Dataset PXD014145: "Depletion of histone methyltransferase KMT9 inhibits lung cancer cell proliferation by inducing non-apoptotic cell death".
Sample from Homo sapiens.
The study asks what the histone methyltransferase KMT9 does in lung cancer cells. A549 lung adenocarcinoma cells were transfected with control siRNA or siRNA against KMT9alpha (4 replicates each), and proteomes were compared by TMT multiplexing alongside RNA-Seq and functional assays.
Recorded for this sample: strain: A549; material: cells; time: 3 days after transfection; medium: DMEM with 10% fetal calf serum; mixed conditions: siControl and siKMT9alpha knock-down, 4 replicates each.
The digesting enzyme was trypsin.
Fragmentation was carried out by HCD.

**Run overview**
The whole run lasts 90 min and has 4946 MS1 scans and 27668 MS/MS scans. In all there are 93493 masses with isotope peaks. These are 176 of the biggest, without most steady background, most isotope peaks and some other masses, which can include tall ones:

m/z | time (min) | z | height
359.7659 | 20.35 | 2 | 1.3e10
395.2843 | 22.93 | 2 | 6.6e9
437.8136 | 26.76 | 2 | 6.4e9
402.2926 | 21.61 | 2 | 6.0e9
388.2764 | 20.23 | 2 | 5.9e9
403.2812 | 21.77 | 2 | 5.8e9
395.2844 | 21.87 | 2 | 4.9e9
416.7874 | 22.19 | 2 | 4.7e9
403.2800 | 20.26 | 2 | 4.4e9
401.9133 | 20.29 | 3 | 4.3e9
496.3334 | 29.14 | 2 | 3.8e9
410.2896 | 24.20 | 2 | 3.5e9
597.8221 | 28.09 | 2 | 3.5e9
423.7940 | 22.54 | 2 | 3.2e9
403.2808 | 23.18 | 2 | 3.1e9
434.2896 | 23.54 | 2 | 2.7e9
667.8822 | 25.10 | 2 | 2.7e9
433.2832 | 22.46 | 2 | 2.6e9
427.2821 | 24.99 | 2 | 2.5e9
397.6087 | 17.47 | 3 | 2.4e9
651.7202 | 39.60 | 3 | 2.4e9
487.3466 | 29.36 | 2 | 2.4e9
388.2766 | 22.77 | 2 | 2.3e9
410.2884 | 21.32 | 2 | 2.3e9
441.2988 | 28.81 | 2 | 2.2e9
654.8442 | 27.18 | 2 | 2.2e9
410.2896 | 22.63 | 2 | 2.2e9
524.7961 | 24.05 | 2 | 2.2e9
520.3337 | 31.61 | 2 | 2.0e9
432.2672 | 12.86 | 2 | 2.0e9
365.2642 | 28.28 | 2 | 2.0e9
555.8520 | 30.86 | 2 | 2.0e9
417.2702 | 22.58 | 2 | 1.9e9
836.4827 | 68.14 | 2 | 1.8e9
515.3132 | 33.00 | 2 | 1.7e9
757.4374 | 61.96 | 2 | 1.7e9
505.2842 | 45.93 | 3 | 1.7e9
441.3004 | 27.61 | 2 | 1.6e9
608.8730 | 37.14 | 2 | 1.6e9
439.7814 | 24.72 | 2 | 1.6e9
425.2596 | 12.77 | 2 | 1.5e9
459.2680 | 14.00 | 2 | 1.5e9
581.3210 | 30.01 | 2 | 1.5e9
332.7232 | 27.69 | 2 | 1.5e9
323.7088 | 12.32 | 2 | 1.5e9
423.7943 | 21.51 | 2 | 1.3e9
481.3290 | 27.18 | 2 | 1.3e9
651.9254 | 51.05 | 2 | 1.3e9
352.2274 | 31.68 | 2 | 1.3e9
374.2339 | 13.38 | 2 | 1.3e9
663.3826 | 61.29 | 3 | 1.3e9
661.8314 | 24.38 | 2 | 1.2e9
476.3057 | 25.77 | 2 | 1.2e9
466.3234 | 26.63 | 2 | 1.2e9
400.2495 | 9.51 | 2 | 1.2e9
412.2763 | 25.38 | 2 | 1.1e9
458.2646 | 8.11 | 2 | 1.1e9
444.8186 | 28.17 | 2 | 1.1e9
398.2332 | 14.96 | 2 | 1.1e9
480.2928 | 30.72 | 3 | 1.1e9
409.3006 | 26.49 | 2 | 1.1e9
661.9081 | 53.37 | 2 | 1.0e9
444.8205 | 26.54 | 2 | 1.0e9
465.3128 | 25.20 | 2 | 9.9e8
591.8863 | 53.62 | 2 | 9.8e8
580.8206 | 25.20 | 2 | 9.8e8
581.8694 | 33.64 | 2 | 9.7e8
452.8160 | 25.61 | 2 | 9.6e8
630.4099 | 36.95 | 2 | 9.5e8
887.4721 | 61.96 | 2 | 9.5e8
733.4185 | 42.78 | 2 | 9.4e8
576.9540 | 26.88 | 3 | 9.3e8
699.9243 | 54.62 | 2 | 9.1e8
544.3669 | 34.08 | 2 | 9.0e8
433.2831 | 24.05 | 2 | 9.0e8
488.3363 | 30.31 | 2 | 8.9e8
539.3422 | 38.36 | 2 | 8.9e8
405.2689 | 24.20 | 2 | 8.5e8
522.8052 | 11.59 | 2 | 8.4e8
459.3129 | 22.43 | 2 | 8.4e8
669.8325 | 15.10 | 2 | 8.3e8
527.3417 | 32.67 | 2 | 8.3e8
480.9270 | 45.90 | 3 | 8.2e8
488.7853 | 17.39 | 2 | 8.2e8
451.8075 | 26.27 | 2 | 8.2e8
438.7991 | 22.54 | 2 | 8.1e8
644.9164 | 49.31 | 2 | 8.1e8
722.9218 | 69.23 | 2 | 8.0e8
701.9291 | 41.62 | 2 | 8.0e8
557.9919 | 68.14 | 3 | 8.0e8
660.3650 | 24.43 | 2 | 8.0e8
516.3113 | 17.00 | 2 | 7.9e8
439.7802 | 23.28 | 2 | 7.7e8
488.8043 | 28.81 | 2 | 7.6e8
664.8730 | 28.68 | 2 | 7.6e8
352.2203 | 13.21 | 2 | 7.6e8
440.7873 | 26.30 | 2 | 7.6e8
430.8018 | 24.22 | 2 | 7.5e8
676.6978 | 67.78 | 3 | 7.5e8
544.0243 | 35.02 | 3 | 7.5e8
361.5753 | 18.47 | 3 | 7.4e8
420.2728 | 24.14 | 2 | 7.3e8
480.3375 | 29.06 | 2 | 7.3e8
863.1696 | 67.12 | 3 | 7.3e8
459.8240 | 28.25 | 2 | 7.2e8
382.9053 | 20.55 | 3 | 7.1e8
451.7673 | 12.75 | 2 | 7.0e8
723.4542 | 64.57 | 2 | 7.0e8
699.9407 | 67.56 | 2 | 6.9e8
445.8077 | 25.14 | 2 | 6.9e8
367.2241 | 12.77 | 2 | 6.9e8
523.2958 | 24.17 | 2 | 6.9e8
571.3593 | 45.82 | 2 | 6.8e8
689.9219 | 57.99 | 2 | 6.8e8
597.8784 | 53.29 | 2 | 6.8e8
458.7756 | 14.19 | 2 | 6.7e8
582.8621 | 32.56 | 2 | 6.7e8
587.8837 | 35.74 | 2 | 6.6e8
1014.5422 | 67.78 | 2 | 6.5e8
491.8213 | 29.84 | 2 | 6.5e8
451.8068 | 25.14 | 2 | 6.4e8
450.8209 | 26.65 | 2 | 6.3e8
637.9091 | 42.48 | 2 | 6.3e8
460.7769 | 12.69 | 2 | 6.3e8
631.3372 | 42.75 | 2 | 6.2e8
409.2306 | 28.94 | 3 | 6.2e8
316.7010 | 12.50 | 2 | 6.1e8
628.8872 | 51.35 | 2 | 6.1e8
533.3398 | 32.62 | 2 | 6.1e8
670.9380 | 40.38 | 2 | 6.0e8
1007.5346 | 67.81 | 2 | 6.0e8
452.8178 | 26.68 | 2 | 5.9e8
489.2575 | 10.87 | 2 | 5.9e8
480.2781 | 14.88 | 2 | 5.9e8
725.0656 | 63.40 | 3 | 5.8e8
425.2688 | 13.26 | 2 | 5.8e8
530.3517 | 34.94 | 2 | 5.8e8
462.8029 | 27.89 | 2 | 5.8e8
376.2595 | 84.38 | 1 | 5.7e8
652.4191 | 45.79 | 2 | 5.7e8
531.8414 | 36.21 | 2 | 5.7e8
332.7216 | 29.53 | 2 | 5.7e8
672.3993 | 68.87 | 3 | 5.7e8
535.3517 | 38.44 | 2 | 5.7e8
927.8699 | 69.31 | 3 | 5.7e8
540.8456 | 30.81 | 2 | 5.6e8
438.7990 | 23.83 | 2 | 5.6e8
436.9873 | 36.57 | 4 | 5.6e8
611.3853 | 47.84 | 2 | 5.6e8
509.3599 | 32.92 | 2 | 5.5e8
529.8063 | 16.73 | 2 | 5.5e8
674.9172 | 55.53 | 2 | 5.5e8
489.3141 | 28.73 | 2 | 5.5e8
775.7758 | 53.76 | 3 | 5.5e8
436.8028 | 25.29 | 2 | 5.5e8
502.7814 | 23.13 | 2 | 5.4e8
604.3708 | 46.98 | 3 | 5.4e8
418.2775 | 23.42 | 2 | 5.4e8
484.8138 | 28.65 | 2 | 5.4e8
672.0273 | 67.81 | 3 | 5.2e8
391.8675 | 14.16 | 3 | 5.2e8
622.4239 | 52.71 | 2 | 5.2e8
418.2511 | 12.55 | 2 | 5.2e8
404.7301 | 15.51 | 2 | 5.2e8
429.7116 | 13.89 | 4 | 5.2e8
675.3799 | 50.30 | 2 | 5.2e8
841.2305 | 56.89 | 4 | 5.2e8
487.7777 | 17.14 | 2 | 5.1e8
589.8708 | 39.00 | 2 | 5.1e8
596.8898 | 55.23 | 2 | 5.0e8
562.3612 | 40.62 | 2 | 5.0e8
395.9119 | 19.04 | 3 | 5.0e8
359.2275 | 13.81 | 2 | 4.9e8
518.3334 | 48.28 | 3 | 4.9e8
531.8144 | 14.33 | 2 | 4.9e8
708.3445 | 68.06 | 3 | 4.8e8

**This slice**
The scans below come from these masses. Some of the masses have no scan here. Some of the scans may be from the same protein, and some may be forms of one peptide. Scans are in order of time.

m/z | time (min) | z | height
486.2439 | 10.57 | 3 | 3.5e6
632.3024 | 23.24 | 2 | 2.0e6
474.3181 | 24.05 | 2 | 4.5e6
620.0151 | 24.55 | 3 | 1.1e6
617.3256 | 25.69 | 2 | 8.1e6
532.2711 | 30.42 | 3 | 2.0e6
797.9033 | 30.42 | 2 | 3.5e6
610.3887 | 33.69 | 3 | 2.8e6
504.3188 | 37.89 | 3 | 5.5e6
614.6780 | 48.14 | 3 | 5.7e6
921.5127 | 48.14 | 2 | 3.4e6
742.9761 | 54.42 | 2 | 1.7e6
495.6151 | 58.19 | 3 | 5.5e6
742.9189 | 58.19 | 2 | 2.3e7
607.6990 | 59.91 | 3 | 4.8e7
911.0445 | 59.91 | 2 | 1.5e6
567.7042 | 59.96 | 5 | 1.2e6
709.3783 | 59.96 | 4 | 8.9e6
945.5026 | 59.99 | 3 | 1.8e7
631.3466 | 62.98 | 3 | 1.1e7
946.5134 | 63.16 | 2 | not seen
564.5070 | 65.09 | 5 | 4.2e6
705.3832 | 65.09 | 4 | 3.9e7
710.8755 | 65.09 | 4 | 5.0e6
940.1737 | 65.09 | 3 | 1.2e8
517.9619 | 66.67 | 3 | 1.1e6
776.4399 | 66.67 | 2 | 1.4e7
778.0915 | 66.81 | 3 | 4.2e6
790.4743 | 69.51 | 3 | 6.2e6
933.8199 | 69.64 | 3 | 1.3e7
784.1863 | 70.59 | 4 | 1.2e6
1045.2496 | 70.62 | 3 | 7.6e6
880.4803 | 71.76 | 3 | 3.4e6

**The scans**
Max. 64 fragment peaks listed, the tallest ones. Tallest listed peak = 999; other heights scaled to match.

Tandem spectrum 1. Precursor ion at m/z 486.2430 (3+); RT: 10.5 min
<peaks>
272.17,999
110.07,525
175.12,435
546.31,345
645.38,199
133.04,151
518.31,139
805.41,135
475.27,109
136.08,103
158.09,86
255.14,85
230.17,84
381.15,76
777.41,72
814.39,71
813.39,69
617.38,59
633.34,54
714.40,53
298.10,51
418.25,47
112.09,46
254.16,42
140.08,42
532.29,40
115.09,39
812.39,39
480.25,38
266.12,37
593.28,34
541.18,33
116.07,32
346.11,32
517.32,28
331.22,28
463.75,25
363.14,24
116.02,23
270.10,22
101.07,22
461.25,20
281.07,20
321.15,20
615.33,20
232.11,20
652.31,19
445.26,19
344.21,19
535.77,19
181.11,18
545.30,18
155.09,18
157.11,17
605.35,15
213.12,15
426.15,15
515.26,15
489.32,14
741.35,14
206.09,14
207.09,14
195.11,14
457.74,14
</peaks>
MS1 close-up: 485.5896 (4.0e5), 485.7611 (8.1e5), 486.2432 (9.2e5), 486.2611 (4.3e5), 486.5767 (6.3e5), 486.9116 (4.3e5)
Peaks accounted for:
| m/z | ion |
|---|---|
| 101.07 | Q immonium |
| 110.07 | H immonium |
| 112.09 | R-NH3 immonium |
| 133.04 | C(cam) immonium |
| 157.11 | y1-H2O |
| 158.09 | y1-NH3 |
| 175.12 | y1 |
| 230.17 | tag ion |
| 254.16 | y2-H2O |
| 255.14 | y2-NH3 |
| 266.12 | internal HQ |
| 270.10 | internal C(+57.02)H-CO |
| 272.17 | y2 |
| 298.10 | internal C(+57.02)H |
| 331.22 | b1 |
| 381.15 | internal HQD |
| 418.25 | b2 |
| 426.15 | internal C(+57.02)HQ |
| 475.27 | b3 |
| 515.26 | y4 |
| 518.31 | a4 |
| 535.77 | b8^2 |
| 541.18 | internal C(+57.02)HQD |
| 546.31 | b4 |
| 593.28 | b9^2 |
| 617.38 | a5 |
| 645.38 | b5 |
| 652.31 | y5 |
| 777.41 | a6 |
| 805.41 | b6 |
Possible sequences:
#1 (+229.16)-TSGAVC(+57.02)HQDPR (high, 99%)
Protein: Inactive rhomboid protein 2 (RHBDF2, Q6PJF5)

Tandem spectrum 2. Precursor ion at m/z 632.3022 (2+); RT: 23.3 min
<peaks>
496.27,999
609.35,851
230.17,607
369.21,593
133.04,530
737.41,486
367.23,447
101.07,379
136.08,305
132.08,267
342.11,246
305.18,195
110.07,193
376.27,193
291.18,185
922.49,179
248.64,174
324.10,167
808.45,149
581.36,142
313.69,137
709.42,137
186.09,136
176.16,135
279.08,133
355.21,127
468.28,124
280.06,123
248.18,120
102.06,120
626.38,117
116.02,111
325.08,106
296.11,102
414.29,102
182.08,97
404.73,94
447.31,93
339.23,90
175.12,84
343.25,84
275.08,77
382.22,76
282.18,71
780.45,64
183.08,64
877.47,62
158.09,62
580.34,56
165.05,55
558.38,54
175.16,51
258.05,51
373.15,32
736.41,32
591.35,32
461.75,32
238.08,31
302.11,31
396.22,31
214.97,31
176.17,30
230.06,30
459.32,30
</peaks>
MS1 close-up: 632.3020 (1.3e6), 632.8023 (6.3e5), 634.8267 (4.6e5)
Peaks accounted for:
| m/z | ion |
|---|---|
| 101.07 | Q immonium |
| 102.06 | E immonium |
| 110.07 | H immonium |
| 133.04 | C(cam) immonium |
| 136.08 | Y immonium |
| 158.09 | internal AN-CO |
| 182.08 | y1 |
| 186.09 | internal AN |
| 230.17 | tag ion |
| 275.08 | internal NC(+57.02) |
| 324.10 | y2-H2O |
| 339.23 | a1 |
| 342.11 | y2 |
| 367.23 | b1 |
| 369.21 | b4^2 |
| 396.22 | b5-NH3^2 |
| 404.73 | b5^2 |
| 461.75 | b6^2 |
| 468.28 | a2 |
| 496.27 | b2 |
| 581.36 | a3 |
| 591.35 | b3-H2O |
| 609.35 | b3 |
| 709.42 | a4 |
| 737.41 | b4 |
| 780.45 | a5 |
| 808.45 | b5 |
| 922.49 | b6 |
Possible sequences:
#1 (+229.16)-HELQANC(+57.02)Y (high, 99%)
Protein: Cofilin-1 (CFL1, P23528)

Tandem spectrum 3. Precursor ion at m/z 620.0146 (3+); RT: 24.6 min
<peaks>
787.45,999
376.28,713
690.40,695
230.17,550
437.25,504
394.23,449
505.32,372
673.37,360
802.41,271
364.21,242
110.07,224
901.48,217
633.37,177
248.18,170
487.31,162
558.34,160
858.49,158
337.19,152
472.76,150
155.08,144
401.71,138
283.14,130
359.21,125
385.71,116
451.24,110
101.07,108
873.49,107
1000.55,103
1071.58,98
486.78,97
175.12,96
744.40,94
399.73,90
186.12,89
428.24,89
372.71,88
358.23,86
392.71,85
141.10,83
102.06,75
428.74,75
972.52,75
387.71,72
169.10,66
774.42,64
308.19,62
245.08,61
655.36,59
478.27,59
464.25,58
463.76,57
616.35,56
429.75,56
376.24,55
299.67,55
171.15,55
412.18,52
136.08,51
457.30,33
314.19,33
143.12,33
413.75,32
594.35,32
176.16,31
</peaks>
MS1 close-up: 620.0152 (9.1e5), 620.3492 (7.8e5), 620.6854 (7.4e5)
Peaks accounted for:
| m/z | ion |
|---|---|
| 101.07 | Q immonium |
| 102.06 | a1 |
| 141.10 | internal AP-CO |
| 155.08 | internal PG |
| 169.10 | internal AP |
| 230.17 | tag ion |
| 245.08 | internal DE |
| 283.14 | internal PGQ |
| 308.19 | y3-H2O^2 |
| 337.19 | b4^2 |
| 376.28 | y1 |
| 385.71 | y5-NH3^2 |
| 392.71 | b5-H2O^2 |
| 394.23 | y5^2 |
| 401.71 | b5^2 |
| 412.18 | internal PGQE |
| 429.75 | y6^2 |
| 451.24 | b6^2 |
| 487.31 | b2 |
| 505.32 | y2 |
| 558.34 | b3 |
| 616.35 | y3-NH3 |
| 633.37 | y3 |
| 655.36 | b4-H2O |
| 673.37 | b4 |
| 690.40 | y4 |
| 774.42 | a5 |
| 787.45 | y5 |
| 802.41 | b5 |
| 858.49 | y6 |
| 873.49 | a6 |
| 901.48 | b6 |
| 1000.55 | b7 |
| 1071.58 | b8 |
Possible sequences:
#1 EK(+229.16)ADEVVAPGQEK(+229.16) (high, 98%)
Protein: Probable ATP-dependent RNA helicase DHX37 (DHX37, Q8IY37)

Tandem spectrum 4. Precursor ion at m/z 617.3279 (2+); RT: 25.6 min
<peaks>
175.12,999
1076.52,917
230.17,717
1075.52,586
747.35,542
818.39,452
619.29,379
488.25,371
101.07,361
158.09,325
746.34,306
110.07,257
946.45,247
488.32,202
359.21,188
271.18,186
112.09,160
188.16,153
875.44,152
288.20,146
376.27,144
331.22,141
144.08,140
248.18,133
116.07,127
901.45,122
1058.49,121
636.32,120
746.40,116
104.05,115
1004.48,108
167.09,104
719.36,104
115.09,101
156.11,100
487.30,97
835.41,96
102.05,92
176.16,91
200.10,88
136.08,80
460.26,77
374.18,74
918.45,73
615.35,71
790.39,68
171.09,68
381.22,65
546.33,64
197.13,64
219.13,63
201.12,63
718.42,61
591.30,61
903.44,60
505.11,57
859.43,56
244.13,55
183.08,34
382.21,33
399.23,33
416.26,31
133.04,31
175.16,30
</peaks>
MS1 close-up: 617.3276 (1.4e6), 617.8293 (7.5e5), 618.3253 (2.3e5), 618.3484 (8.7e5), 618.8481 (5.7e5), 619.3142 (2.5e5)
Peaks accounted for:
| m/z | ion |
|---|---|
| 101.07 | Q immonium |
| 102.05 | E immonium |
| 104.05 | M immonium |
| 112.09 | R-NH3 immonium |
| 158.09 | y1-NH3 |
| 175.12 | y1 |
| 200.10 | internal QA |
| 230.17 | tag ion |
| 271.18 | y2-NH3 |
| 288.20 | y2 |
| 331.22 | a1 |
| 359.21 | b1 |
| 399.23 | y3-NH3 |
| 416.26 | y3 |
| 460.26 | a2 |
| 487.30 | y4 |
| 488.25 | b2 |
| 591.30 | a3 |
| 615.35 | y5 |
| 619.29 | b3 |
| 719.36 | a4 |
| 746.40 | y6 |
| 747.35 | b4 |
| 790.39 | a5 |
| 818.39 | b5 |
| 875.44 | y7 |
| 918.45 | a6 |
| 946.45 | b6 |
Possible sequences:
#1 (+229.16)-EEMQAQLR (high, 99%)
Protein: SUN domain-containing protein 2 (SUN2, Q9UH99)

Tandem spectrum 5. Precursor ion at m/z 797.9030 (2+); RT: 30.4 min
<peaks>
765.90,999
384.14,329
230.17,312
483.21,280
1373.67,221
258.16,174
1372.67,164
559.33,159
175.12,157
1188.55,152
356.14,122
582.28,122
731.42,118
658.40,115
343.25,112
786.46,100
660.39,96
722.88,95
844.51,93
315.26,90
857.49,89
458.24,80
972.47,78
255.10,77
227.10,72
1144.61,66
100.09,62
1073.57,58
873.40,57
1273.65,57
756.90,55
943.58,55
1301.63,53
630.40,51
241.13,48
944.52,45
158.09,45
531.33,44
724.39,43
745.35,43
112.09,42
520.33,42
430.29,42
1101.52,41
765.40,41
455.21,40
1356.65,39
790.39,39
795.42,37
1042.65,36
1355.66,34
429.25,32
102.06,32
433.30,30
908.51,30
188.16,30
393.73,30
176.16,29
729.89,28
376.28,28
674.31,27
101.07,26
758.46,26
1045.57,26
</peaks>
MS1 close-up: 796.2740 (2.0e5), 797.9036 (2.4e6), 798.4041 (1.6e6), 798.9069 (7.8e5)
Peaks accounted for:
| m/z | ion |
|---|---|
| 101.07 | Q immonium |
| 102.06 | E immonium |
| 112.09 | R-NH3 immonium |
| 158.09 | y1-NH3 |
| 175.12 | y1 |
| 230.17 | tag ion |
| 258.16 | y2-CH4SO |
| 315.26 | a1 |
| 343.25 | b1 |
| 430.29 | b2 |
| 458.24 | y4-CH4SO |
| 531.33 | a3 |
| 559.33 | b3 |
| 630.40 | a4 |
| 658.40 | b4 |
| 674.31 | y6-CH4SO |
| 745.35 | y7-CH4SO |
| 758.46 | a5 |
| 765.90 | precursor-CH4SO^2 |
| 786.46 | b5 |
| 857.49 | b6 |
| 873.40 | y8-CH4SO |
| 944.52 | b7 |
| 972.47 | y9-CH4SO |
| 1045.57 | a8 |
| 1073.57 | b8 |
| 1101.52 | y10-CH4SO |
| 1144.61 | b9 |
| 1188.55 | y11-CH4SO |
| 1273.65 | b10 |
Possible sequences:
#1 (+229.16)-LSEVQASEAEM(+15.99)R (high, 99%)
Protein: Probable ATP-dependent RNA helicase DHX37 (DHX37, Q8IY37)

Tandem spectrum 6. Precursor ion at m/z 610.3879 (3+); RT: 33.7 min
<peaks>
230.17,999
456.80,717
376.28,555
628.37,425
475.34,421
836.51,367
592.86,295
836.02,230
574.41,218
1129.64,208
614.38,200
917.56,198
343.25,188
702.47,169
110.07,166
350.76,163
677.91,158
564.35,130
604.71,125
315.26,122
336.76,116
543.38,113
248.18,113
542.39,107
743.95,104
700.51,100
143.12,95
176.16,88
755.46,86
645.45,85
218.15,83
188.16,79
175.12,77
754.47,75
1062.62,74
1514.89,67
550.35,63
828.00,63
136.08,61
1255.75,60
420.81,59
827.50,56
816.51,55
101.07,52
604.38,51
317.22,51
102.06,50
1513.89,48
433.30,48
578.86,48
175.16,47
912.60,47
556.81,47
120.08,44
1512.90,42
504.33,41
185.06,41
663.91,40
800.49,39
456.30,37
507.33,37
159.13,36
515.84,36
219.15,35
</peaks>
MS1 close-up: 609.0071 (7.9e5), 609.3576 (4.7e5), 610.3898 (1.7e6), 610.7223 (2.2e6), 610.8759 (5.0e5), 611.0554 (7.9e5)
Peaks accounted for:
| m/z | ion |
|---|---|
| 230.17 | tag ion |
| 315.26 | a1 |
| 343.25 | b1 |
| 350.76 | b2^2 |
| 376.28 | y1 |
| 456.80 | b4^2 |
| 475.34 | y2 |
| 507.33 | b5^2 |
| 556.81 | y9-NH3^2 |
| 564.35 | b6^2 |
| 574.41 | y3 |
| 592.86 | b7^2 |
| 604.38 | precursor-H2O^3 |
| 604.71 | precursor-NH3^3 |
| 628.37 | b8^2 |
| 645.45 | y4 |
| 677.91 | b9^2 |
| 700.51 | b2 |
| 702.47 | y5 |
| 743.95 | y10^2 |
| 816.51 | y6 |
| 912.60 | b4 |
| 917.56 | y7 |
| 1129.64 | y9 |
| 1255.75 | b8 |
Possible sequences:
#1 (+229.16)-IK(+229.16)PDTNGAVVK(+229.16) (high, 99%)
Protein: ATP-dependent RNA helicase DDX19B (DDX19B, Q9UMR2)

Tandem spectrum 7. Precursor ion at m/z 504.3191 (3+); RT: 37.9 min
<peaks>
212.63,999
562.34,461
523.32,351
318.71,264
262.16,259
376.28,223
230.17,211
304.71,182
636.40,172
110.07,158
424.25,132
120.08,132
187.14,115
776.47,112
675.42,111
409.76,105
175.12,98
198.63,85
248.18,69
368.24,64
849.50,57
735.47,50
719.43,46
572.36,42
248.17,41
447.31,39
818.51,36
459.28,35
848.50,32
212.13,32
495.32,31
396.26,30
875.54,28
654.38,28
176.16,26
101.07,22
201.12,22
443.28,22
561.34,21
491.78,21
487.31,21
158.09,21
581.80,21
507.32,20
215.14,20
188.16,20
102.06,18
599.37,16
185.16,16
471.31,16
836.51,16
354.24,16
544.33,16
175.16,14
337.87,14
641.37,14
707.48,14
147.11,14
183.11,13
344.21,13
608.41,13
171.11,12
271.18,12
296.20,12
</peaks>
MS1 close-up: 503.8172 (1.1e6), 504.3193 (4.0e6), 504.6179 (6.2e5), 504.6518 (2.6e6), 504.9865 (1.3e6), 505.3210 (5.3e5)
Peaks accounted for: no ion series assigned
Possible sequences: unidentified

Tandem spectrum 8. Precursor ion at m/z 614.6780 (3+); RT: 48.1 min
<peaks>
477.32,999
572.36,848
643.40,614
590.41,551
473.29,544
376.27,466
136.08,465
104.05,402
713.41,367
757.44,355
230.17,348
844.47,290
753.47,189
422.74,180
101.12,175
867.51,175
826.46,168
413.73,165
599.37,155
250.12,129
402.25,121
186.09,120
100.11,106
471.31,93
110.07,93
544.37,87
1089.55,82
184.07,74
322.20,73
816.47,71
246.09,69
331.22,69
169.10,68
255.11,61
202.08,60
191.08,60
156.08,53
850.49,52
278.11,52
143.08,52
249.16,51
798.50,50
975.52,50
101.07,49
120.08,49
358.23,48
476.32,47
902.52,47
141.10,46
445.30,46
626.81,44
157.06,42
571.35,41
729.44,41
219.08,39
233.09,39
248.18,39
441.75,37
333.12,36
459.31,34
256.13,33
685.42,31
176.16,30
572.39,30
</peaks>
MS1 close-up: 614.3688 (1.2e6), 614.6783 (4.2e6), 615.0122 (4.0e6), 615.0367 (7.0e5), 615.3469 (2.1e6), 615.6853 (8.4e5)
Peaks accounted for:
| m/z | ion |
|---|---|
| 104.05 | M immonium |
| 136.08 | Y immonium |
| 143.08 | internal AA |
| 184.07 | internal NS-H2O |
| 186.09 | internal AN |
| 191.08 | internal SM-CO |
| 202.08 | internal NS |
| 219.08 | internal SM |
| 230.17 | tag ion |
| 246.09 | internal MN |
| 250.12 | internal NY-CO |
| 278.11 | internal NY |
| 331.22 | b1 |
| 333.12 | internal NSM |
| 376.27 | y1 |
| 402.25 | b2 |
| 445.30 | a3 |
| 459.31 | y2-H2O |
| 473.29 | b3 |
| 477.32 | y2 |
| 544.37 | a4 |
| 572.36 | b4 |
| 572.39 | y3-H2O |
| 590.41 | y3 |
| 643.40 | b5 |
| 729.44 | a6 |
| 753.47 | y4 |
| 757.44 | b6 |
| 816.47 | a7 |
| 826.46 | b7-H2O |
| 844.47 | b7 |
| 850.49 | y5-NH3 |
| 867.51 | y5 |
| 975.52 | b8 |
| 1089.55 | b9 |
Possible sequences:
#1 (+229.16)-TAAVANSMNYLTK(+229.16) (high, 99%)
Protein: UDP-glucose:glycoprotein glucosyltransferase 1 (UGGT1, Q9NYU2)

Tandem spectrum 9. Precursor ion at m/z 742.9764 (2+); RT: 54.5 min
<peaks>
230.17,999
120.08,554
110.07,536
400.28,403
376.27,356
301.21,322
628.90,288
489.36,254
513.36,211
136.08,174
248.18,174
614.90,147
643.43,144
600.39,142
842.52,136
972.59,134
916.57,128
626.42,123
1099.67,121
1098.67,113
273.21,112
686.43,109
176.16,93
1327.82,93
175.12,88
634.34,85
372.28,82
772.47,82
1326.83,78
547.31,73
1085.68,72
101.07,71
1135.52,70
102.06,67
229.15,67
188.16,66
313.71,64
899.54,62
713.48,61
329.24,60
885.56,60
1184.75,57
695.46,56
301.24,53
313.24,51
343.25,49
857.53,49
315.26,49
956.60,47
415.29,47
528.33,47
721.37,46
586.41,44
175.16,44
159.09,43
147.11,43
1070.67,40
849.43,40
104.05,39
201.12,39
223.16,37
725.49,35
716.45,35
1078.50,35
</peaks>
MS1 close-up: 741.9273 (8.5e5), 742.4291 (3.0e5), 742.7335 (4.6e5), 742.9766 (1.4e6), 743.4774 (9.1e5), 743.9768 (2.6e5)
Peaks accounted for:
| m/z | ion |
|---|---|
| 102.06 | E immonium |
| 229.15 | y2 |
| 230.17 | tag ion |
| 273.21 | a1 |
| 301.21 | b1 |
| 372.28 | a2 |
| 400.28 | b2 |
| 513.36 | b3 |
| 586.41 | y3 |
| 600.39 | b4 |
| 628.90 | b8^2 |
| 643.43 | y4 |
| 695.46 | b5-H2O |
| 713.48 | b5 |
| 772.47 | y5 |
| 842.52 | b6 |
| 885.56 | y6 |
| 899.54 | b7 |
| 972.59 | y7 |
| 1085.68 | y8 |
| 1184.75 | y9 |
Possible sequences:
#1 (+229.16)-AVISLEGK(+229.16)PL (high, 99%)
Protein: Cofilin-1 (CFL1, P23528)

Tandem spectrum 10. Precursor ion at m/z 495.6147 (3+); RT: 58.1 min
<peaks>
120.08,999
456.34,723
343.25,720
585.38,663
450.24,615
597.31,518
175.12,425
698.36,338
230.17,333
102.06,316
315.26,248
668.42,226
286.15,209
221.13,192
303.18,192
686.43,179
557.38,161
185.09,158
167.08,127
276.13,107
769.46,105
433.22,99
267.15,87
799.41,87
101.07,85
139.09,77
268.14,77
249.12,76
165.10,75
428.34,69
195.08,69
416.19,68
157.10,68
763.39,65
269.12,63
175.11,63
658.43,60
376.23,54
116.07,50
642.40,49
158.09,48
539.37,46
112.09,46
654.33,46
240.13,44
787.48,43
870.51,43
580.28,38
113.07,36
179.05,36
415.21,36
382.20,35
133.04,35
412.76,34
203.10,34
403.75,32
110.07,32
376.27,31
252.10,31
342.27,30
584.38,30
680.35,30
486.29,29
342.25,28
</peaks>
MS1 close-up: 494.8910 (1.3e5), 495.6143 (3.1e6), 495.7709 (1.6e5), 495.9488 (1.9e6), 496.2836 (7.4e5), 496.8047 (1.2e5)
Peaks accounted for:
| m/z | ion |
|---|---|
| 101.07 | Q immonium |
| 102.06 | E immonium |
| 112.09 | R-NH3 immonium |
| 120.08 | F immonium |
| 158.09 | y1-NH3 |
| 175.11 | internal TT-CO |
| 175.12 | y1 |
| 185.09 | internal TT-H2O |
| 203.10 | internal TT |
| 221.13 | internal TF-CO |
| 230.17 | tag ion |
| 249.12 | internal TF |
| 276.13 | internal FQ |
| 286.15 | y2-NH3 |
| 303.18 | y2 |
| 315.26 | a1 |
| 343.25 | b1 |
| 428.34 | a2 |
| 433.22 | y3-NH3 |
| 450.24 | y3 |
| 456.34 | b2 |
| 557.38 | a3 |
| 580.28 | y4-NH3 |
| 585.38 | b3 |
| 597.31 | y4 |
| 658.43 | a4 |
| 668.42 | b4-H2O |
| 680.35 | y5-H2O |
| 686.43 | b4 |
| 698.36 | y5 |
| 769.46 | b5-H2O |
| 787.48 | b5 |
| 799.41 | y6 |
| 870.51 | b6-H2O |
Possible sequences:
#1 (+229.16)-ILETTTFFQR (high, 99%)
Protein: UDP-glucose:glycoprotein glucosyltransferase 1 (UGGT1, Q9NYU2)

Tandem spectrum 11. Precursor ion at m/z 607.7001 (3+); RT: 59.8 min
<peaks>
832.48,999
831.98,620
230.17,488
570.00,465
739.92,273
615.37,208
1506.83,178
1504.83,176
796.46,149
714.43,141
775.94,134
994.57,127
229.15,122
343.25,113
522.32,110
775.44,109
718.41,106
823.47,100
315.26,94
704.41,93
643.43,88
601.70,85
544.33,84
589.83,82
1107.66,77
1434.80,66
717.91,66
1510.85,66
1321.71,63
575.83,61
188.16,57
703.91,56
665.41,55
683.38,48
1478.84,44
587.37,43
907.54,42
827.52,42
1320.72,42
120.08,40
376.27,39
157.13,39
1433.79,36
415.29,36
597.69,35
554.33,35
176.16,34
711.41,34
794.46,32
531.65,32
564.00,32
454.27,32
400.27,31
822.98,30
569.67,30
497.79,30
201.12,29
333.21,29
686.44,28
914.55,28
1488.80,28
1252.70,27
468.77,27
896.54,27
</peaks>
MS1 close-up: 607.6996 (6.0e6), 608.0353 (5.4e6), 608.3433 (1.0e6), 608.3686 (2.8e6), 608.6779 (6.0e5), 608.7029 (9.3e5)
Peaks accounted for:
| m/z | ion |
|---|---|
| 229.15 | y2 |
| 230.17 | tag ion |
| 315.26 | a1 |
| 343.25 | b1 |
| 400.27 | b2 |
| 454.27 | y6^2 |
| 497.79 | y7^2 |
| 544.33 | b4 |
| 554.33 | y8^2 |
| 587.37 | a5 |
| 601.70 | precursor-H2O^3 |
| 615.37 | b5 |
| 643.43 | y4 |
| 686.44 | a6 |
| 711.41 | y12^2 |
| 714.43 | b6 |
| 739.92 | y13^2 |
| 794.46 | y5 |
| 827.52 | b7 |
| 896.54 | b8-H2O |
| 907.54 | y6 |
| 914.55 | b8 |
| 994.57 | y7 |
| 1107.66 | y8 |
| 1478.84 | y13 |
Possible sequences:
#1 (+229.16)-LGGSAVISLEGK(+229.16)PL and a sodium ion in place of a proton (+21.982 Da), position not fixed by the fragments (fairly high, 90%)
Protein: Cofilin-1 (CFL1, P23528)

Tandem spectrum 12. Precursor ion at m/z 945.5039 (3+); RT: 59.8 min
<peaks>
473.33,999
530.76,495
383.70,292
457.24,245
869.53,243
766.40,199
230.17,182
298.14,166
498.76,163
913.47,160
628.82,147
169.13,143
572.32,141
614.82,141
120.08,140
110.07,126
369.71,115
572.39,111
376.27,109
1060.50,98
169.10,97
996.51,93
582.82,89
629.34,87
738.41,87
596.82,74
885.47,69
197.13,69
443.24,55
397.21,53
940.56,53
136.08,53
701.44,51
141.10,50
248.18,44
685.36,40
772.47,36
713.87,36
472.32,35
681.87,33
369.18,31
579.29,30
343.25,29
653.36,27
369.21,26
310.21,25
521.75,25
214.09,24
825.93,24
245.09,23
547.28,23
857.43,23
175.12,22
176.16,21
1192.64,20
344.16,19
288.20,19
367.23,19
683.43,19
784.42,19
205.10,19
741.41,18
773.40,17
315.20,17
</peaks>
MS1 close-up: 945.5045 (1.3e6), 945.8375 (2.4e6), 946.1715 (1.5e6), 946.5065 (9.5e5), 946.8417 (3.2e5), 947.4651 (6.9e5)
Peaks accounted for:
| m/z | ion |
|---|---|
| 110.07 | H immonium |
| 120.08 | F immonium |
| 136.08 | Y immonium |
| 141.10 | internal AP-CO |
| 169.10 | internal AP |
| 169.13 | internal PV-CO |
| 197.13 | internal PV |
| 205.10 | internal GF |
| 230.17 | tag ion |
| 245.09 | internal M(+15.99)P |
| 298.14 | internal PAE |
| 310.21 | internal PVL |
| 343.25 | b1 |
| 344.16 | internal M(+15.99)PV |
| 367.23 | internal PVLG |
| 369.18 | internal APAE |
| 376.27 | y1 |
| 383.70 | b5^2 |
| 397.21 | internal PAEV |
| 457.24 | b6^2 |
| 473.33 | y2 |
| 521.75 | b7-H2O^2 |
| 530.76 | b7^2 |
| 572.32 | b3 |
| 572.39 | y3 |
| 579.29 | b8^2 |
| 628.82 | b9^2 |
| 629.34 | b4 |
| 683.43 | y4-H2O |
| 685.36 | b10^2 |
| 701.44 | y4 |
| 713.87 | b11^2 |
| 738.41 | a5 |
| 766.40 | b5 |
| 772.47 | y5 |
| 857.43 | b14-H2O^2 |
| 869.53 | y6 |
| 885.47 | a6 |
| 913.47 | b6 |
| 940.56 | y7 |
| 996.51 | b7-CH4SO |
| 1060.50 | b7 |
Possible sequences:
#1 (+229.16)-LNDGHFM(+15.99)PVLGFGTYAPAEVPK(+229.16) (high, 99%)
Protein: Aldo-keto reductase family 1 member C1 (AKR1C1, Q04828) (or a close relative)

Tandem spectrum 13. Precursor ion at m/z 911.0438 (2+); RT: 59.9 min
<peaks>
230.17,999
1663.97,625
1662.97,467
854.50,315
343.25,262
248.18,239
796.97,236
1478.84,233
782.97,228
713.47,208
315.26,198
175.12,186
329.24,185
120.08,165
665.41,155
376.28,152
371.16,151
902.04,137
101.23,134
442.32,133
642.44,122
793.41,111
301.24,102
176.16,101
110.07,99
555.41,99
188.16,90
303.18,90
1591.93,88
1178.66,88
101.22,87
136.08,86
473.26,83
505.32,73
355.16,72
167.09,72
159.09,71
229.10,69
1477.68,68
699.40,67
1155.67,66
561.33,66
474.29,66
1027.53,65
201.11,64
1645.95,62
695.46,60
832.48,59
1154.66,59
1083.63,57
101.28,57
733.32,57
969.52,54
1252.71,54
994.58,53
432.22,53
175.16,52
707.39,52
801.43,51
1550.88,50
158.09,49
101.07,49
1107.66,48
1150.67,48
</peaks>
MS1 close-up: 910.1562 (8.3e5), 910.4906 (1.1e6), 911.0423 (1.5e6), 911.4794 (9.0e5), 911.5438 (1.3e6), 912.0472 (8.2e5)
Peaks accounted for:
| m/z | ion |
|---|---|
| 230.17 | tag ion |
| 315.26 | a1 |
| 343.25 | b1 |
| 796.97 | b12^2 |
| 902.04 | precursor-H2O^2 |
| 994.58 | y7 |
| 1107.66 | y8 |
| 1150.67 | a10 |
| 1178.66 | b10 |
| 1478.84 | y13 |
Possible sequences:
#1 (+229.16)-LGGSAVISLEGK(+229.16)PL and a sodium ion in place of a proton (+21.982 Da), position not fixed by the fragments (very low, 35%)
Protein: Cofilin-1 (CFL1, P23528), if the peptide is right

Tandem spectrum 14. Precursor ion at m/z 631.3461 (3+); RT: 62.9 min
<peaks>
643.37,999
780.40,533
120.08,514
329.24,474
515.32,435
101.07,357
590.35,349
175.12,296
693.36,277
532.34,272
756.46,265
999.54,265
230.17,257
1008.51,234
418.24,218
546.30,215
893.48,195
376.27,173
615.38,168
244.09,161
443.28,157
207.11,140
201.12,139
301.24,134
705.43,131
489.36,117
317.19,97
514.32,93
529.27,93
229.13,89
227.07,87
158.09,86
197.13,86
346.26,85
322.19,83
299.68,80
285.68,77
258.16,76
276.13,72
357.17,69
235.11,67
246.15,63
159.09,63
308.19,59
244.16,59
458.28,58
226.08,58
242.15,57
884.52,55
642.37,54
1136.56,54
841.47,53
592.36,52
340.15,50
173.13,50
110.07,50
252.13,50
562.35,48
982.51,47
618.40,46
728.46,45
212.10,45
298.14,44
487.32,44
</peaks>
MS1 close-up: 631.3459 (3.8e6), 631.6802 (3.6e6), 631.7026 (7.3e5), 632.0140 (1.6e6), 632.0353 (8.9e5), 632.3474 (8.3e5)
Peaks accounted for:
| m/z | ion |
|---|---|
| 101.07 | Q immonium |
| 120.08 | F immonium |
| 158.09 | y1-NH3 |
| 159.09 | W immonium |
| 173.13 | internal LS-CO |
| 175.12 | y1 |
| 201.12 | internal LS |
| 207.11 | internal SF-CO |
| 229.13 | y2-NH3 |
| 230.17 | tag ion |
| 235.11 | internal SF |
| 242.15 | internal QL |
| 244.09 | internal QD |
| 246.15 | y2 |
| 276.13 | internal FQ |
| 301.24 | a1 |
| 317.19 | y3 |
| 329.24 | b1 |
| 357.17 | internal LQD |
| 418.24 | y4 |
| 487.32 | a2 |
| 515.32 | b2 |
| 529.27 | y5-NH3 |
| 546.30 | y5 |
| 615.38 | a3 |
| 643.37 | b3 |
| 693.36 | y6 |
| 728.46 | a4 |
| 756.46 | b4 |
| 780.40 | y7 |
| 884.52 | b5 |
| 893.48 | y8 |
| 982.51 | b6-NH3 |
| 999.54 | b6 |
| 1008.51 | y9 |
| 1136.56 | y10 |
Possible sequences:
#1 (+229.16)-VWQLQDLSFQTAAR (high, 99%)
Protein: UDP-glucose:glycoprotein glucosyltransferase 1 (UGGT1, Q9NYU2)
Probably co-isolated: (+229.16)-AAAFPPGFSISEIK(+229.16), charge 3, m/z 631.70; its peaks: y1 376.27, b3 443.28, y2 489.36, b4 590.35, y3 618.40, y4 705.43, b7 841.47

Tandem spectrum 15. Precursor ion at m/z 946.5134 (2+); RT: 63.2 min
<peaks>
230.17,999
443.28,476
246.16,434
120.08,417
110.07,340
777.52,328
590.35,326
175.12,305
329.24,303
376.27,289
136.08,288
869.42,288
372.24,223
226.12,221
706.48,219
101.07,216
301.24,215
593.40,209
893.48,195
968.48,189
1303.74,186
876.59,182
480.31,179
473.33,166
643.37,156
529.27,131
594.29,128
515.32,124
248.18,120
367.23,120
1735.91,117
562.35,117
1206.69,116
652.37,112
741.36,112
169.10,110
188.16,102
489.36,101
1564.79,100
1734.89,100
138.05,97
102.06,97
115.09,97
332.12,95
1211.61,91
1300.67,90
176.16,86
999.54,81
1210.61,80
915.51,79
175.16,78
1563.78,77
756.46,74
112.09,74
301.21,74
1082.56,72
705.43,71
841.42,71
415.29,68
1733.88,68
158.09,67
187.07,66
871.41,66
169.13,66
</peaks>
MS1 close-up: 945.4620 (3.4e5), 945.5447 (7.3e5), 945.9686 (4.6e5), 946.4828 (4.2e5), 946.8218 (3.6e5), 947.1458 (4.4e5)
The same neutral mass as scan 14, at another charge and at about the same time. The peaks in common include that scan's b1, b2, b3, b4, b6, y1, y2 and y8.
Peaks accounted for:
| m/z | ion |
|---|---|
| 101.07 | Q immonium |
| 112.09 | R-NH3 immonium |
| 120.08 | F immonium |
| 158.09 | y1-NH3 |
| 175.12 | y1 |
| 230.17 | tag ion |
| 246.16 | y2 |
| 301.24 | a1 |
| 329.24 | b1 |
| 515.32 | b2 |
| 529.27 | y5-NH3 |
| 643.37 | b3 |
| 756.46 | b4 |
| 893.48 | y8 |
| 999.54 | b6 |
| 1563.78 | y13 |
| 1564.79 | y13+i |
Possible sequences:
#1 (+229.16)-VWQLQDLSFQTAAR (high, 99%)
Protein: UDP-glucose:glycoprotein glucosyltransferase 1 (UGGT1, Q9NYU2)

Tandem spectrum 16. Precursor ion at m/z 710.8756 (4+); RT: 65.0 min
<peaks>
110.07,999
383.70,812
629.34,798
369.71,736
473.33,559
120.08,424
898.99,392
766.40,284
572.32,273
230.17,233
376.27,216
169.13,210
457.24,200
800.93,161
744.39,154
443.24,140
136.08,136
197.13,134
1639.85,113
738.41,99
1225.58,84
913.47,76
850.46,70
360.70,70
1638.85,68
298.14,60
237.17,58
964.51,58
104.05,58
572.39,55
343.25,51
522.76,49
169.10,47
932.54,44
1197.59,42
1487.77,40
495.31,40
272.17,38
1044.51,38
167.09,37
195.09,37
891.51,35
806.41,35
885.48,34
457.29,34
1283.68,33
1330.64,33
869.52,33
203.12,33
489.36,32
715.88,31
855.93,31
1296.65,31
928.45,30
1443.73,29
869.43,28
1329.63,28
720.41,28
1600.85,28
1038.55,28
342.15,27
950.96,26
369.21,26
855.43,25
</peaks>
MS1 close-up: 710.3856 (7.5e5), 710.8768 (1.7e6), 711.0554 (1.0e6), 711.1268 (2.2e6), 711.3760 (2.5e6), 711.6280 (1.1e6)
Peaks accounted for: no ion series assigned
Possible sequences: unknown

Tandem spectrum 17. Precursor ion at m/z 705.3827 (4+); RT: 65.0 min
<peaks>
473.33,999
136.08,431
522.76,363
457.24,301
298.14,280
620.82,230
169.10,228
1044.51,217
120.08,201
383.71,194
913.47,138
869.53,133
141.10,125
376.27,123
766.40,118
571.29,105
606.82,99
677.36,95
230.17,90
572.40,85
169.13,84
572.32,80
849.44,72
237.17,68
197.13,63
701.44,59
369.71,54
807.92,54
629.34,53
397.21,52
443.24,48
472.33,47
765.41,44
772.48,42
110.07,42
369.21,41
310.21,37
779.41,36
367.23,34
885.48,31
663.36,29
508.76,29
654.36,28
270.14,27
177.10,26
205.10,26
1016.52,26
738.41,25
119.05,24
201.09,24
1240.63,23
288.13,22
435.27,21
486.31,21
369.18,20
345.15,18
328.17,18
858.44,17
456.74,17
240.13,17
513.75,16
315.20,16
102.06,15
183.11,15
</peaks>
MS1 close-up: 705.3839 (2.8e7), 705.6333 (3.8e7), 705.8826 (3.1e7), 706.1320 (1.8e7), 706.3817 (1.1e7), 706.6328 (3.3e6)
Relative to scan 12, the neutral mass is about 15.99 Da lighter. Recurring here: scan 12's b6, b6^2, y1, y2, y3, y4, y5 and y6. Moved by the same mass, divided by the ion's charge: scan 12's b7 to 1044.51, b7^2 to 522.76, b8^2 to 571.29, b9^2 to 620.82, b10^2 to 677.36.
Peaks accounted for:
| m/z | ion |
|---|---|
| 102.06 | E immonium |
| 110.07 | H immonium |
| 120.08 | F immonium |
| 136.08 | Y immonium |
| 141.10 | internal AP-CO |
| 169.10 | internal AP |
| 169.13 | internal PV-CO |
| 177.10 | internal GF-CO |
| 197.13 | internal PV |
| 201.09 | internal AE |
| 205.10 | internal GF |
| 230.17 | tag ion |
| 237.17 | y2^2 |
| 240.13 | internal APA |
| 298.14 | internal PAE |
| 310.21 | internal PVL |
| 328.17 | internal MPV |
| 367.23 | internal PVLG |
| 369.18 | internal APAE |
| 376.27 | y1 |
| 383.71 | b5^2 |
| 397.21 | internal PAEV |
| 435.27 | y6^2 |
| 457.24 | b6^2 |
| 473.33 | y2 |
| 513.75 | b7-H2O^2 |
| 522.76 | b7^2 |
| 571.29 | b8^2 |
| 572.32 | b3 |
| 572.40 | y3 |
| 620.82 | b9^2 |
| 629.34 | b4 |
| 677.36 | b10^2 |
| 701.44 | y4 |
| 738.41 | a5 |
| 766.40 | b5 |
| 772.48 | y5 |
| 779.41 | b12^2 |
| 807.92 | b13^2 |
| 849.44 | b14-H2O^2 |
| 858.44 | b14^2 |
| 869.53 | y6 |
| 885.48 | a6 |
| 913.47 | b6 |
| 1016.52 | a7 |
| 1044.51 | b7 |
| 1240.63 | b9 |
Possible sequences:
#1 (+229.16)-LNDGHFMPVLGFGTYAPAEVPK(+229.16) (high, 99%)
Protein: Aldo-keto reductase family 1 member C1 (AKR1C1, Q04828) (or a close relative)

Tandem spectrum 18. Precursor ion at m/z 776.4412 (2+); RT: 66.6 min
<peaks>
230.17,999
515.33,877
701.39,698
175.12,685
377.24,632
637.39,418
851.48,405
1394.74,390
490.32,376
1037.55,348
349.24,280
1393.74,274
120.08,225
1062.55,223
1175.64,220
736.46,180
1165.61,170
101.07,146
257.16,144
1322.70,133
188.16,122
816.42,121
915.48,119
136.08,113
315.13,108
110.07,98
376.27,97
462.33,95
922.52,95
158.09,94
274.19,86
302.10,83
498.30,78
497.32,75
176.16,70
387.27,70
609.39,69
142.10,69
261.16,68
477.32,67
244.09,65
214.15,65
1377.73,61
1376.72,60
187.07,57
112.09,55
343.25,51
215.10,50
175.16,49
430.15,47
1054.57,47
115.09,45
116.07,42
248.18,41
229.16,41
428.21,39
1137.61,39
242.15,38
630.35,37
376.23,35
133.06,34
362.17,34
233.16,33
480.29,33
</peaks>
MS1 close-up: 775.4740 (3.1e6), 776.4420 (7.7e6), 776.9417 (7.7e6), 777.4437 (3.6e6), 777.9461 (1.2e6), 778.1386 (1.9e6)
Peaks accounted for:
| m/z | ion |
|---|---|
| 101.07 | Q immonium |
| 112.09 | R-NH3 immonium |
| 120.08 | F immonium |
| 158.09 | y1-NH3 |
| 175.12 | y1 |
| 187.07 | internal DA |
| 214.15 | internal QI-CO |
| 215.10 | internal VD |
| 230.17 | tag ion |
| 233.16 | internal LF-CO |
| 242.15 | internal QI |
| 244.09 | internal DQ |
| 257.16 | y2-NH3 |
| 261.16 | internal LF |
| 274.19 | y2 |
| 302.10 | internal DAD |
| 315.13 | internal ADQ |
| 349.24 | a1 |
| 362.17 | internal FVD |
| 377.24 | b1 |
| 387.27 | y3 |
| 428.21 | internal ADQI |
| 430.15 | internal DADQ |
| 462.33 | a2 |
| 490.32 | b2 |
| 497.32 | y4-H2O |
| 498.30 | y4-NH3 |
| 515.33 | y4 |
| 609.39 | a3 |
| 630.35 | y5 |
| 637.39 | b3 |
| 701.39 | y6 |
| 736.46 | b4 |
| 816.42 | y7 |
| 851.48 | b5 |
| 915.48 | y8 |
| 922.52 | b6 |
| 1037.55 | b7 |
| 1062.55 | y9 |
| 1137.61 | a8 |
| 1165.61 | b8 |
| 1175.64 | y10 |
Possible sequences:
#1 (+229.16)-FLFVDADQIVR (high, 99%)
Protein: UDP-glucose:glycoprotein glucosyltransferase 1 (UGGT1, Q9NYU2)

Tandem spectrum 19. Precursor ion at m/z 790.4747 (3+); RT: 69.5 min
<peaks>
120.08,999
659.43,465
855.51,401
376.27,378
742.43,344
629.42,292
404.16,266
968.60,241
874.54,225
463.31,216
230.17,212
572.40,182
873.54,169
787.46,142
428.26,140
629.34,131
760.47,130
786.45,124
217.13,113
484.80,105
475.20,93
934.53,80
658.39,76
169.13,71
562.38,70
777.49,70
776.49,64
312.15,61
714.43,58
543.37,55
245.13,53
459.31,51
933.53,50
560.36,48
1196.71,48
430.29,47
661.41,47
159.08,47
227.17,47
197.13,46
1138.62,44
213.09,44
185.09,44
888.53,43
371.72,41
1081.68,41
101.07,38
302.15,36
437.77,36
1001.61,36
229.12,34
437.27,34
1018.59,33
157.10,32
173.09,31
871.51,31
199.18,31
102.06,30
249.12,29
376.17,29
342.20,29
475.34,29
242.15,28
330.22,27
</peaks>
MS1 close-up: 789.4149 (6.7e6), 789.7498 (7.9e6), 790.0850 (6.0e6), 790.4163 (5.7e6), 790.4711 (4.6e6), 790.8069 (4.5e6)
Peaks accounted for:
| m/z | ion |
|---|---|
| 101.07 | Q immonium |
| 230.17 | tag ion |
| 330.22 | y4^2 |
| 342.20 | internal LLD |
| 376.27 | y1 |
| 430.29 | a2 |
| 463.31 | y2 |
| 562.38 | y3 |
| 629.34 | b4 |
| 659.43 | y4 |
| 714.43 | a5 |
| 742.43 | b5 |
| 760.47 | y5 |
| 855.51 | b6 |
| 871.51 | y6-NH3 |
| 888.53 | y6 |
| 968.60 | b7 |
| 1001.61 | y7 |
| 1081.68 | b8 |
| 1196.71 | b9 |
Possible sequences:
#1 (+229.16)-DLNGILLLDTALQTPVSK(+229.16) (high, 99%)
Protein: Dual E2 ubiquitin-conjugating enzyme/E3 ubiquitin-protein ligase BIRC6 (BIRC6, Q9NR09)

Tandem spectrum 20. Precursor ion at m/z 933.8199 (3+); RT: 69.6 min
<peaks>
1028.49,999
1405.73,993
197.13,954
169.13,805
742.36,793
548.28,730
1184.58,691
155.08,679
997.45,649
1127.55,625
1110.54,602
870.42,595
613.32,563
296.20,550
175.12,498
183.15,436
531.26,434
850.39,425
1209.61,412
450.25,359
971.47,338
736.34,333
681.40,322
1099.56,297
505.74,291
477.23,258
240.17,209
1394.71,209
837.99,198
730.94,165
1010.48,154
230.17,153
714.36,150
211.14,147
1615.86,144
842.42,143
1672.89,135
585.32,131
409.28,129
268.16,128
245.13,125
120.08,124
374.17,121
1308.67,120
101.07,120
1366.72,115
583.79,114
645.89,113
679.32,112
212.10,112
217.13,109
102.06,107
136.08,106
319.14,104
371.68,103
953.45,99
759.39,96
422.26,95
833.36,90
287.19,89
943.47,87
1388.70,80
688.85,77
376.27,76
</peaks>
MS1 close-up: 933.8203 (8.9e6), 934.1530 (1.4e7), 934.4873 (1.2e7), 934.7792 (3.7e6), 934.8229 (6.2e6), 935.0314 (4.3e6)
Peaks accounted for:
| m/z | ion |
|---|---|
| 101.07 | Q immonium |
| 102.06 | E immonium |
| 120.08 | F immonium |
| 136.08 | Y immonium |
| 155.08 | internal GP |
| 169.13 | internal PV-CO |
| 175.12 | y1 |
| 183.15 | internal PL-CO |
| 197.13 | internal PV |
| 211.14 | internal PL |
| 217.13 | internal PF-CO |
| 230.17 | tag ion |
| 245.13 | internal PF |
| 268.16 | internal GPL |
| 287.19 | b1 |
| 296.20 | internal PVV |
| 319.14 | internal FNG |
| 374.17 | internal PFE |
| 409.28 | internal LPVV |
| 422.26 | a2 |
| 450.25 | b2 |
| 531.26 | y4-NH3 |
| 548.28 | y4 |
| 585.32 | a3 |
| 613.32 | b3 |
| 679.32 | y5 |
| 714.36 | a4 |
| 736.34 | y6 |
| 742.36 | b4 |
| 833.36 | y7-NH3 |
| 842.42 | a5 |
| 850.39 | y7 |
| 870.42 | b5 |
| 943.47 | a6 |
| 953.45 | b6-H2O |
| 971.47 | b6 |
| 997.45 | y8 |
| 1010.48 | b7-H2O |
| 1028.49 | b7 |
| 1099.56 | a8 |
| 1110.54 | y9 |
| 1127.55 | b8 |
| 1184.58 | b9 |
| 1209.61 | y10 |
| 1308.67 | y11 |
| 1366.72 | a11 |
| 1388.70 | y12-NH3 |
| 1394.71 | b11 |
| 1405.73 | y12 |
| 1615.86 | y14 |
| 1672.89 | y15 |
Possible sequences:
#1 (+229.16)-GYYEQTGVGPLPVVLFNGMPFER (high, 99%)
Protein: UDP-glucose:glycoprotein glucosyltransferase 1 (UGGT1, Q9NYU2)

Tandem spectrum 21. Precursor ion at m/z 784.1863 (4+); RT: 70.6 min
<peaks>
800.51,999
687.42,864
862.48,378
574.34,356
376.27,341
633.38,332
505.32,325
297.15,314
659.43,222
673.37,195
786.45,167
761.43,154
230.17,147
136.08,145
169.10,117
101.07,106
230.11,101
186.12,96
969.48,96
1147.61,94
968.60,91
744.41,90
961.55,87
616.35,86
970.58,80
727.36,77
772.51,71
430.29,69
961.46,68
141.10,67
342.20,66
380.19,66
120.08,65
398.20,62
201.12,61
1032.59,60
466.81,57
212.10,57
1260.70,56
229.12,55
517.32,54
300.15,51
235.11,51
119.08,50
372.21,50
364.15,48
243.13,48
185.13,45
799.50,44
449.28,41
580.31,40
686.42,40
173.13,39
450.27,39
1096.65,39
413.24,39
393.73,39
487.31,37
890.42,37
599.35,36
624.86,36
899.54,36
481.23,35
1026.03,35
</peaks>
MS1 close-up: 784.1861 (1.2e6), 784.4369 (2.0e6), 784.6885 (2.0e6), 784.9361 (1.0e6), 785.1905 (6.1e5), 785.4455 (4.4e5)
Peaks accounted for:
| m/z | ion |
|---|---|
| 101.07 | Q immonium |
| 136.08 | Y immonium |
| 141.10 | internal PA-CO |
| 169.10 | internal PA |
| 173.13 | internal LS-CO |
| 185.13 | internal AL |
| 201.12 | internal LS |
| 212.10 | internal QT-H2O |
| 229.12 | internal LD |
| 230.11 | internal QT |
| 230.17 | tag ion |
| 235.11 | internal YA |
| 243.13 | internal LE |
| 297.15 | internal PAQ |
| 300.15 | internal LDA |
| 342.20 | internal LLD |
| 364.15 | internal EYA |
| 372.21 | y4-H2O^2 |
| 376.27 | y1 |
| 398.20 | internal PAQT |
| 413.24 | internal ALLD |
| 430.29 | b2 |
| 487.31 | y2-H2O |
| 505.32 | y2 |
| 517.32 | b3 |
| 574.34 | b4 |
| 616.35 | y3-NH3 |
| 633.38 | y3 |
| 659.43 | a5 |
| 687.42 | b5 |
| 744.41 | y4-NH3 |
| 761.43 | y4 |
| 772.51 | a6 |
| 800.51 | b6 |
| 862.48 | y5 |
| 961.55 | y6 |
| 968.60 | b8 |
| 1032.59 | y7 |
| 1096.65 | b9 |
| 1147.61 | y8 |
| 1260.70 | y9 |
Possible sequences:
#1 (+229.16)-SLSGLLPAQTSLEYALLDAVTQQEK(+229.16) (fairly high, 90%)
Protein: NHL repeat-containing protein 2 (NHLRC2, Q8NBF2)

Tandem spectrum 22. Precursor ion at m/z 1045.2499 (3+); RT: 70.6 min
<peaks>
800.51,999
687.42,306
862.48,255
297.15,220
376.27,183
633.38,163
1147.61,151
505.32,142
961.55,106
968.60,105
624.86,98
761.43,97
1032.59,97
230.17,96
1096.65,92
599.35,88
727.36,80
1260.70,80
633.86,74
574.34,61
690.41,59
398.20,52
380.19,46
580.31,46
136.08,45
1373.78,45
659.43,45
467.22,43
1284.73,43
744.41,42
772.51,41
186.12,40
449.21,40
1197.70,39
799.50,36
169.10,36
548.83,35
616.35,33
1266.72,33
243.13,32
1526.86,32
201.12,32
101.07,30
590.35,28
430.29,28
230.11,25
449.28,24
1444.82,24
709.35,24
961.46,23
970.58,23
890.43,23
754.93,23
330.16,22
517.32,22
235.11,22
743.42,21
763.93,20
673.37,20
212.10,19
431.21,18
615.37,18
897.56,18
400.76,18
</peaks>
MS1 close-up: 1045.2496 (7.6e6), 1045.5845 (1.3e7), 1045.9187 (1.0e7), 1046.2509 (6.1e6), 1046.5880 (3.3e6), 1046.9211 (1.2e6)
The same neutral mass as scan 21, at another charge and at about the same time. Recurring here: scan 21's y2, y3, y4, y5, y6, y7, y8 and y9.
Peaks accounted for:
| m/z | ion |
|---|---|
| 101.07 | Q immonium |
| 136.08 | Y immonium |
| 169.10 | internal PA |
| 201.12 | internal LS |
| 212.10 | internal QT-H2O |
| 230.11 | internal QT |
| 230.17 | tag ion |
| 235.11 | internal YA |
| 243.13 | internal LE |
| 297.15 | internal PAQ |
| 330.16 | internal SLE |
| 376.27 | y1 |
| 398.20 | internal PAQT |
| 430.29 | b2 |
| 431.21 | internal TSLE |
| 505.32 | y2 |
| 517.32 | b3 |
| 574.34 | b4 |
| 615.37 | y3-H2O |
| 616.35 | y3-NH3 |
| 633.38 | y3 |
| 659.43 | a5 |
| 687.42 | b5 |
| 743.42 | y4-H2O |
| 744.41 | y4-NH3 |
| 761.43 | y4 |
| 772.51 | a6 |
| 800.51 | b6 |
| 862.48 | y5 |
| 897.56 | b7 |
| 961.55 | y6 |
| 968.60 | b8 |
| 1032.59 | y7 |
| 1096.65 | b9 |
| 1147.61 | y8 |
| 1197.70 | b10 |
| 1260.70 | y9 |
| 1266.72 | b11-H2O |
| 1284.73 | b11 |
| 1373.78 | y10 |
| 1444.82 | y11 |
| 1526.86 | b13 |
Possible sequences:
#1 (+229.16)-SLSGLLPAQTSLEYALLDAVTQQEK(+229.16) (high, 99%)
Protein: NHL repeat-containing protein 2 (NHLRC2, Q8NBF2)

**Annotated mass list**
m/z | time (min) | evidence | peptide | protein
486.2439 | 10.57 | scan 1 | (+229.16)-TSGAVC(+57.02)HQDPR | RHBDF2
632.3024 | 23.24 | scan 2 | (+229.16)-HELQANC(+57.02)Y | CFL1
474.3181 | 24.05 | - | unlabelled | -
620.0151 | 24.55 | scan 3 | EK(+229.16)ADEVVAPGQEK(+229.16) | DHX37
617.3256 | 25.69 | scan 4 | (+229.16)-EEMQAQLR | SUN2
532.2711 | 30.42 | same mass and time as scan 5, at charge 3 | (+229.16)-LSEVQASEAEM(+15.99)R | DHX37
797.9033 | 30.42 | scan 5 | (+229.16)-LSEVQASEAEM(+15.99)R | DHX37
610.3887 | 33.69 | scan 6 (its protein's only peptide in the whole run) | (+229.16)-IK(+229.16)PDTNGAVVK(+229.16) | DDX19B (rests on one peptide)
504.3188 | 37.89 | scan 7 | unlabelled | -
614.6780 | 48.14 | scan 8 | (+229.16)-TAAVANSMNYLTK(+229.16) | UGGT1
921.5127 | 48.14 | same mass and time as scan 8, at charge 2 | (+229.16)-TAAVANSMNYLTK(+229.16) | UGGT1
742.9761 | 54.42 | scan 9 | (+229.16)-AVISLEGK(+229.16)PL | CFL1
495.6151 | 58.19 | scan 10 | (+229.16)-ILETTTFFQR | UGGT1
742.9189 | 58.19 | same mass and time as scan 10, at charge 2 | (+229.16)-ILETTTFFQR | UGGT1
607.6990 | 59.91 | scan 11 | (+229.16)-LGGSAVISLEGK(+229.16)PL with a sodium ion in place of a proton (+21.982 Da); the site is not settled | CFL1
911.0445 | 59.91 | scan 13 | (+229.16)-LGGSAVISLEGK(+229.16)PL, carrying a sodium ion in place of a proton (+21.982 Da) at an undetermined site (only a guess) | CFL1, if the peptide is right
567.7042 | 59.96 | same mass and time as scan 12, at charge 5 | (+229.16)-LNDGHFM(+15.99)PVLGFGTYAPAEVPK(+229.16) | AKR1C1 (or a close relative)
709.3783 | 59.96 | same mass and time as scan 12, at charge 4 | (+229.16)-LNDGHFM(+15.99)PVLGFGTYAPAEVPK(+229.16) | AKR1C1 (or a close relative)
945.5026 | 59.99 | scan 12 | (+229.16)-LNDGHFM(+15.99)PVLGFGTYAPAEVPK(+229.16) | AKR1C1 (or a close relative)
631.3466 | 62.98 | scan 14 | (+229.16)-VWQLQDLSFQTAAR | UGGT1
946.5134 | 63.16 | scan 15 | (+229.16)-VWQLQDLSFQTAAR | UGGT1
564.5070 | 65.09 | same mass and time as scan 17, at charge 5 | (+229.16)-LNDGHFMPVLGFGTYAPAEVPK(+229.16) | AKR1C1 (or a close relative)
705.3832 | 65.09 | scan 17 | (+229.16)-LNDGHFMPVLGFGTYAPAEVPK(+229.16) | AKR1C1 (or a close relative)
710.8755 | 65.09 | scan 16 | unlabelled | -
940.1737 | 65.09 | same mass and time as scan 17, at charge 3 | (+229.16)-LNDGHFMPVLGFGTYAPAEVPK(+229.16) | AKR1C1 (or a close relative)
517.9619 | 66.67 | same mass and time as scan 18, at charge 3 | (+229.16)-FLFVDADQIVR | UGGT1
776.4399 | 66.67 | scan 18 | (+229.16)-FLFVDADQIVR | UGGT1
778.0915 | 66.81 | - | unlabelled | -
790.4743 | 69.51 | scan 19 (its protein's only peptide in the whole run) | (+229.16)-DLNGILLLDTALQTPVSK(+229.16) | BIRC6 (rests on one peptide)
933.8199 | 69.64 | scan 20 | (+229.16)-GYYEQTGVGPLPVVLFNGMPFER | UGGT1
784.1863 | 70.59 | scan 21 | (+229.16)-SLSGLLPAQTSLEYALLDAVTQQEK(+229.16) | NHLRC2
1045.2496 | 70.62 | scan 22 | (+229.16)-SLSGLLPAQTSLEYALLDAVTQQEK(+229.16) | NHLRC2
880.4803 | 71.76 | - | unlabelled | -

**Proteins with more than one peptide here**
- Scans 2, 9 and 11: 3 peptides of Cofilin-1 (CFL1, P23528). These scans cover residues 133-140 and 153-166 of its 166 residues. Scan 13 may belong here too.
- Scans 3 and 5: 2 peptides of Probable ATP-dependent RNA helicase DHX37 (DHX37, Q8IY37). These scans cover residues 100-111 and 130-142 of its 1157 residues.
- Scans 8, 10, 14, 15, 18 and 20: 5 peptides of UDP-glucose:glycoprotein glucosyltransferase 1 (UGGT1, Q9NYU2). These scans cover residues 320-333, 621-643, 659-668, 732-744 and 1354-1364 of its 1555 residues.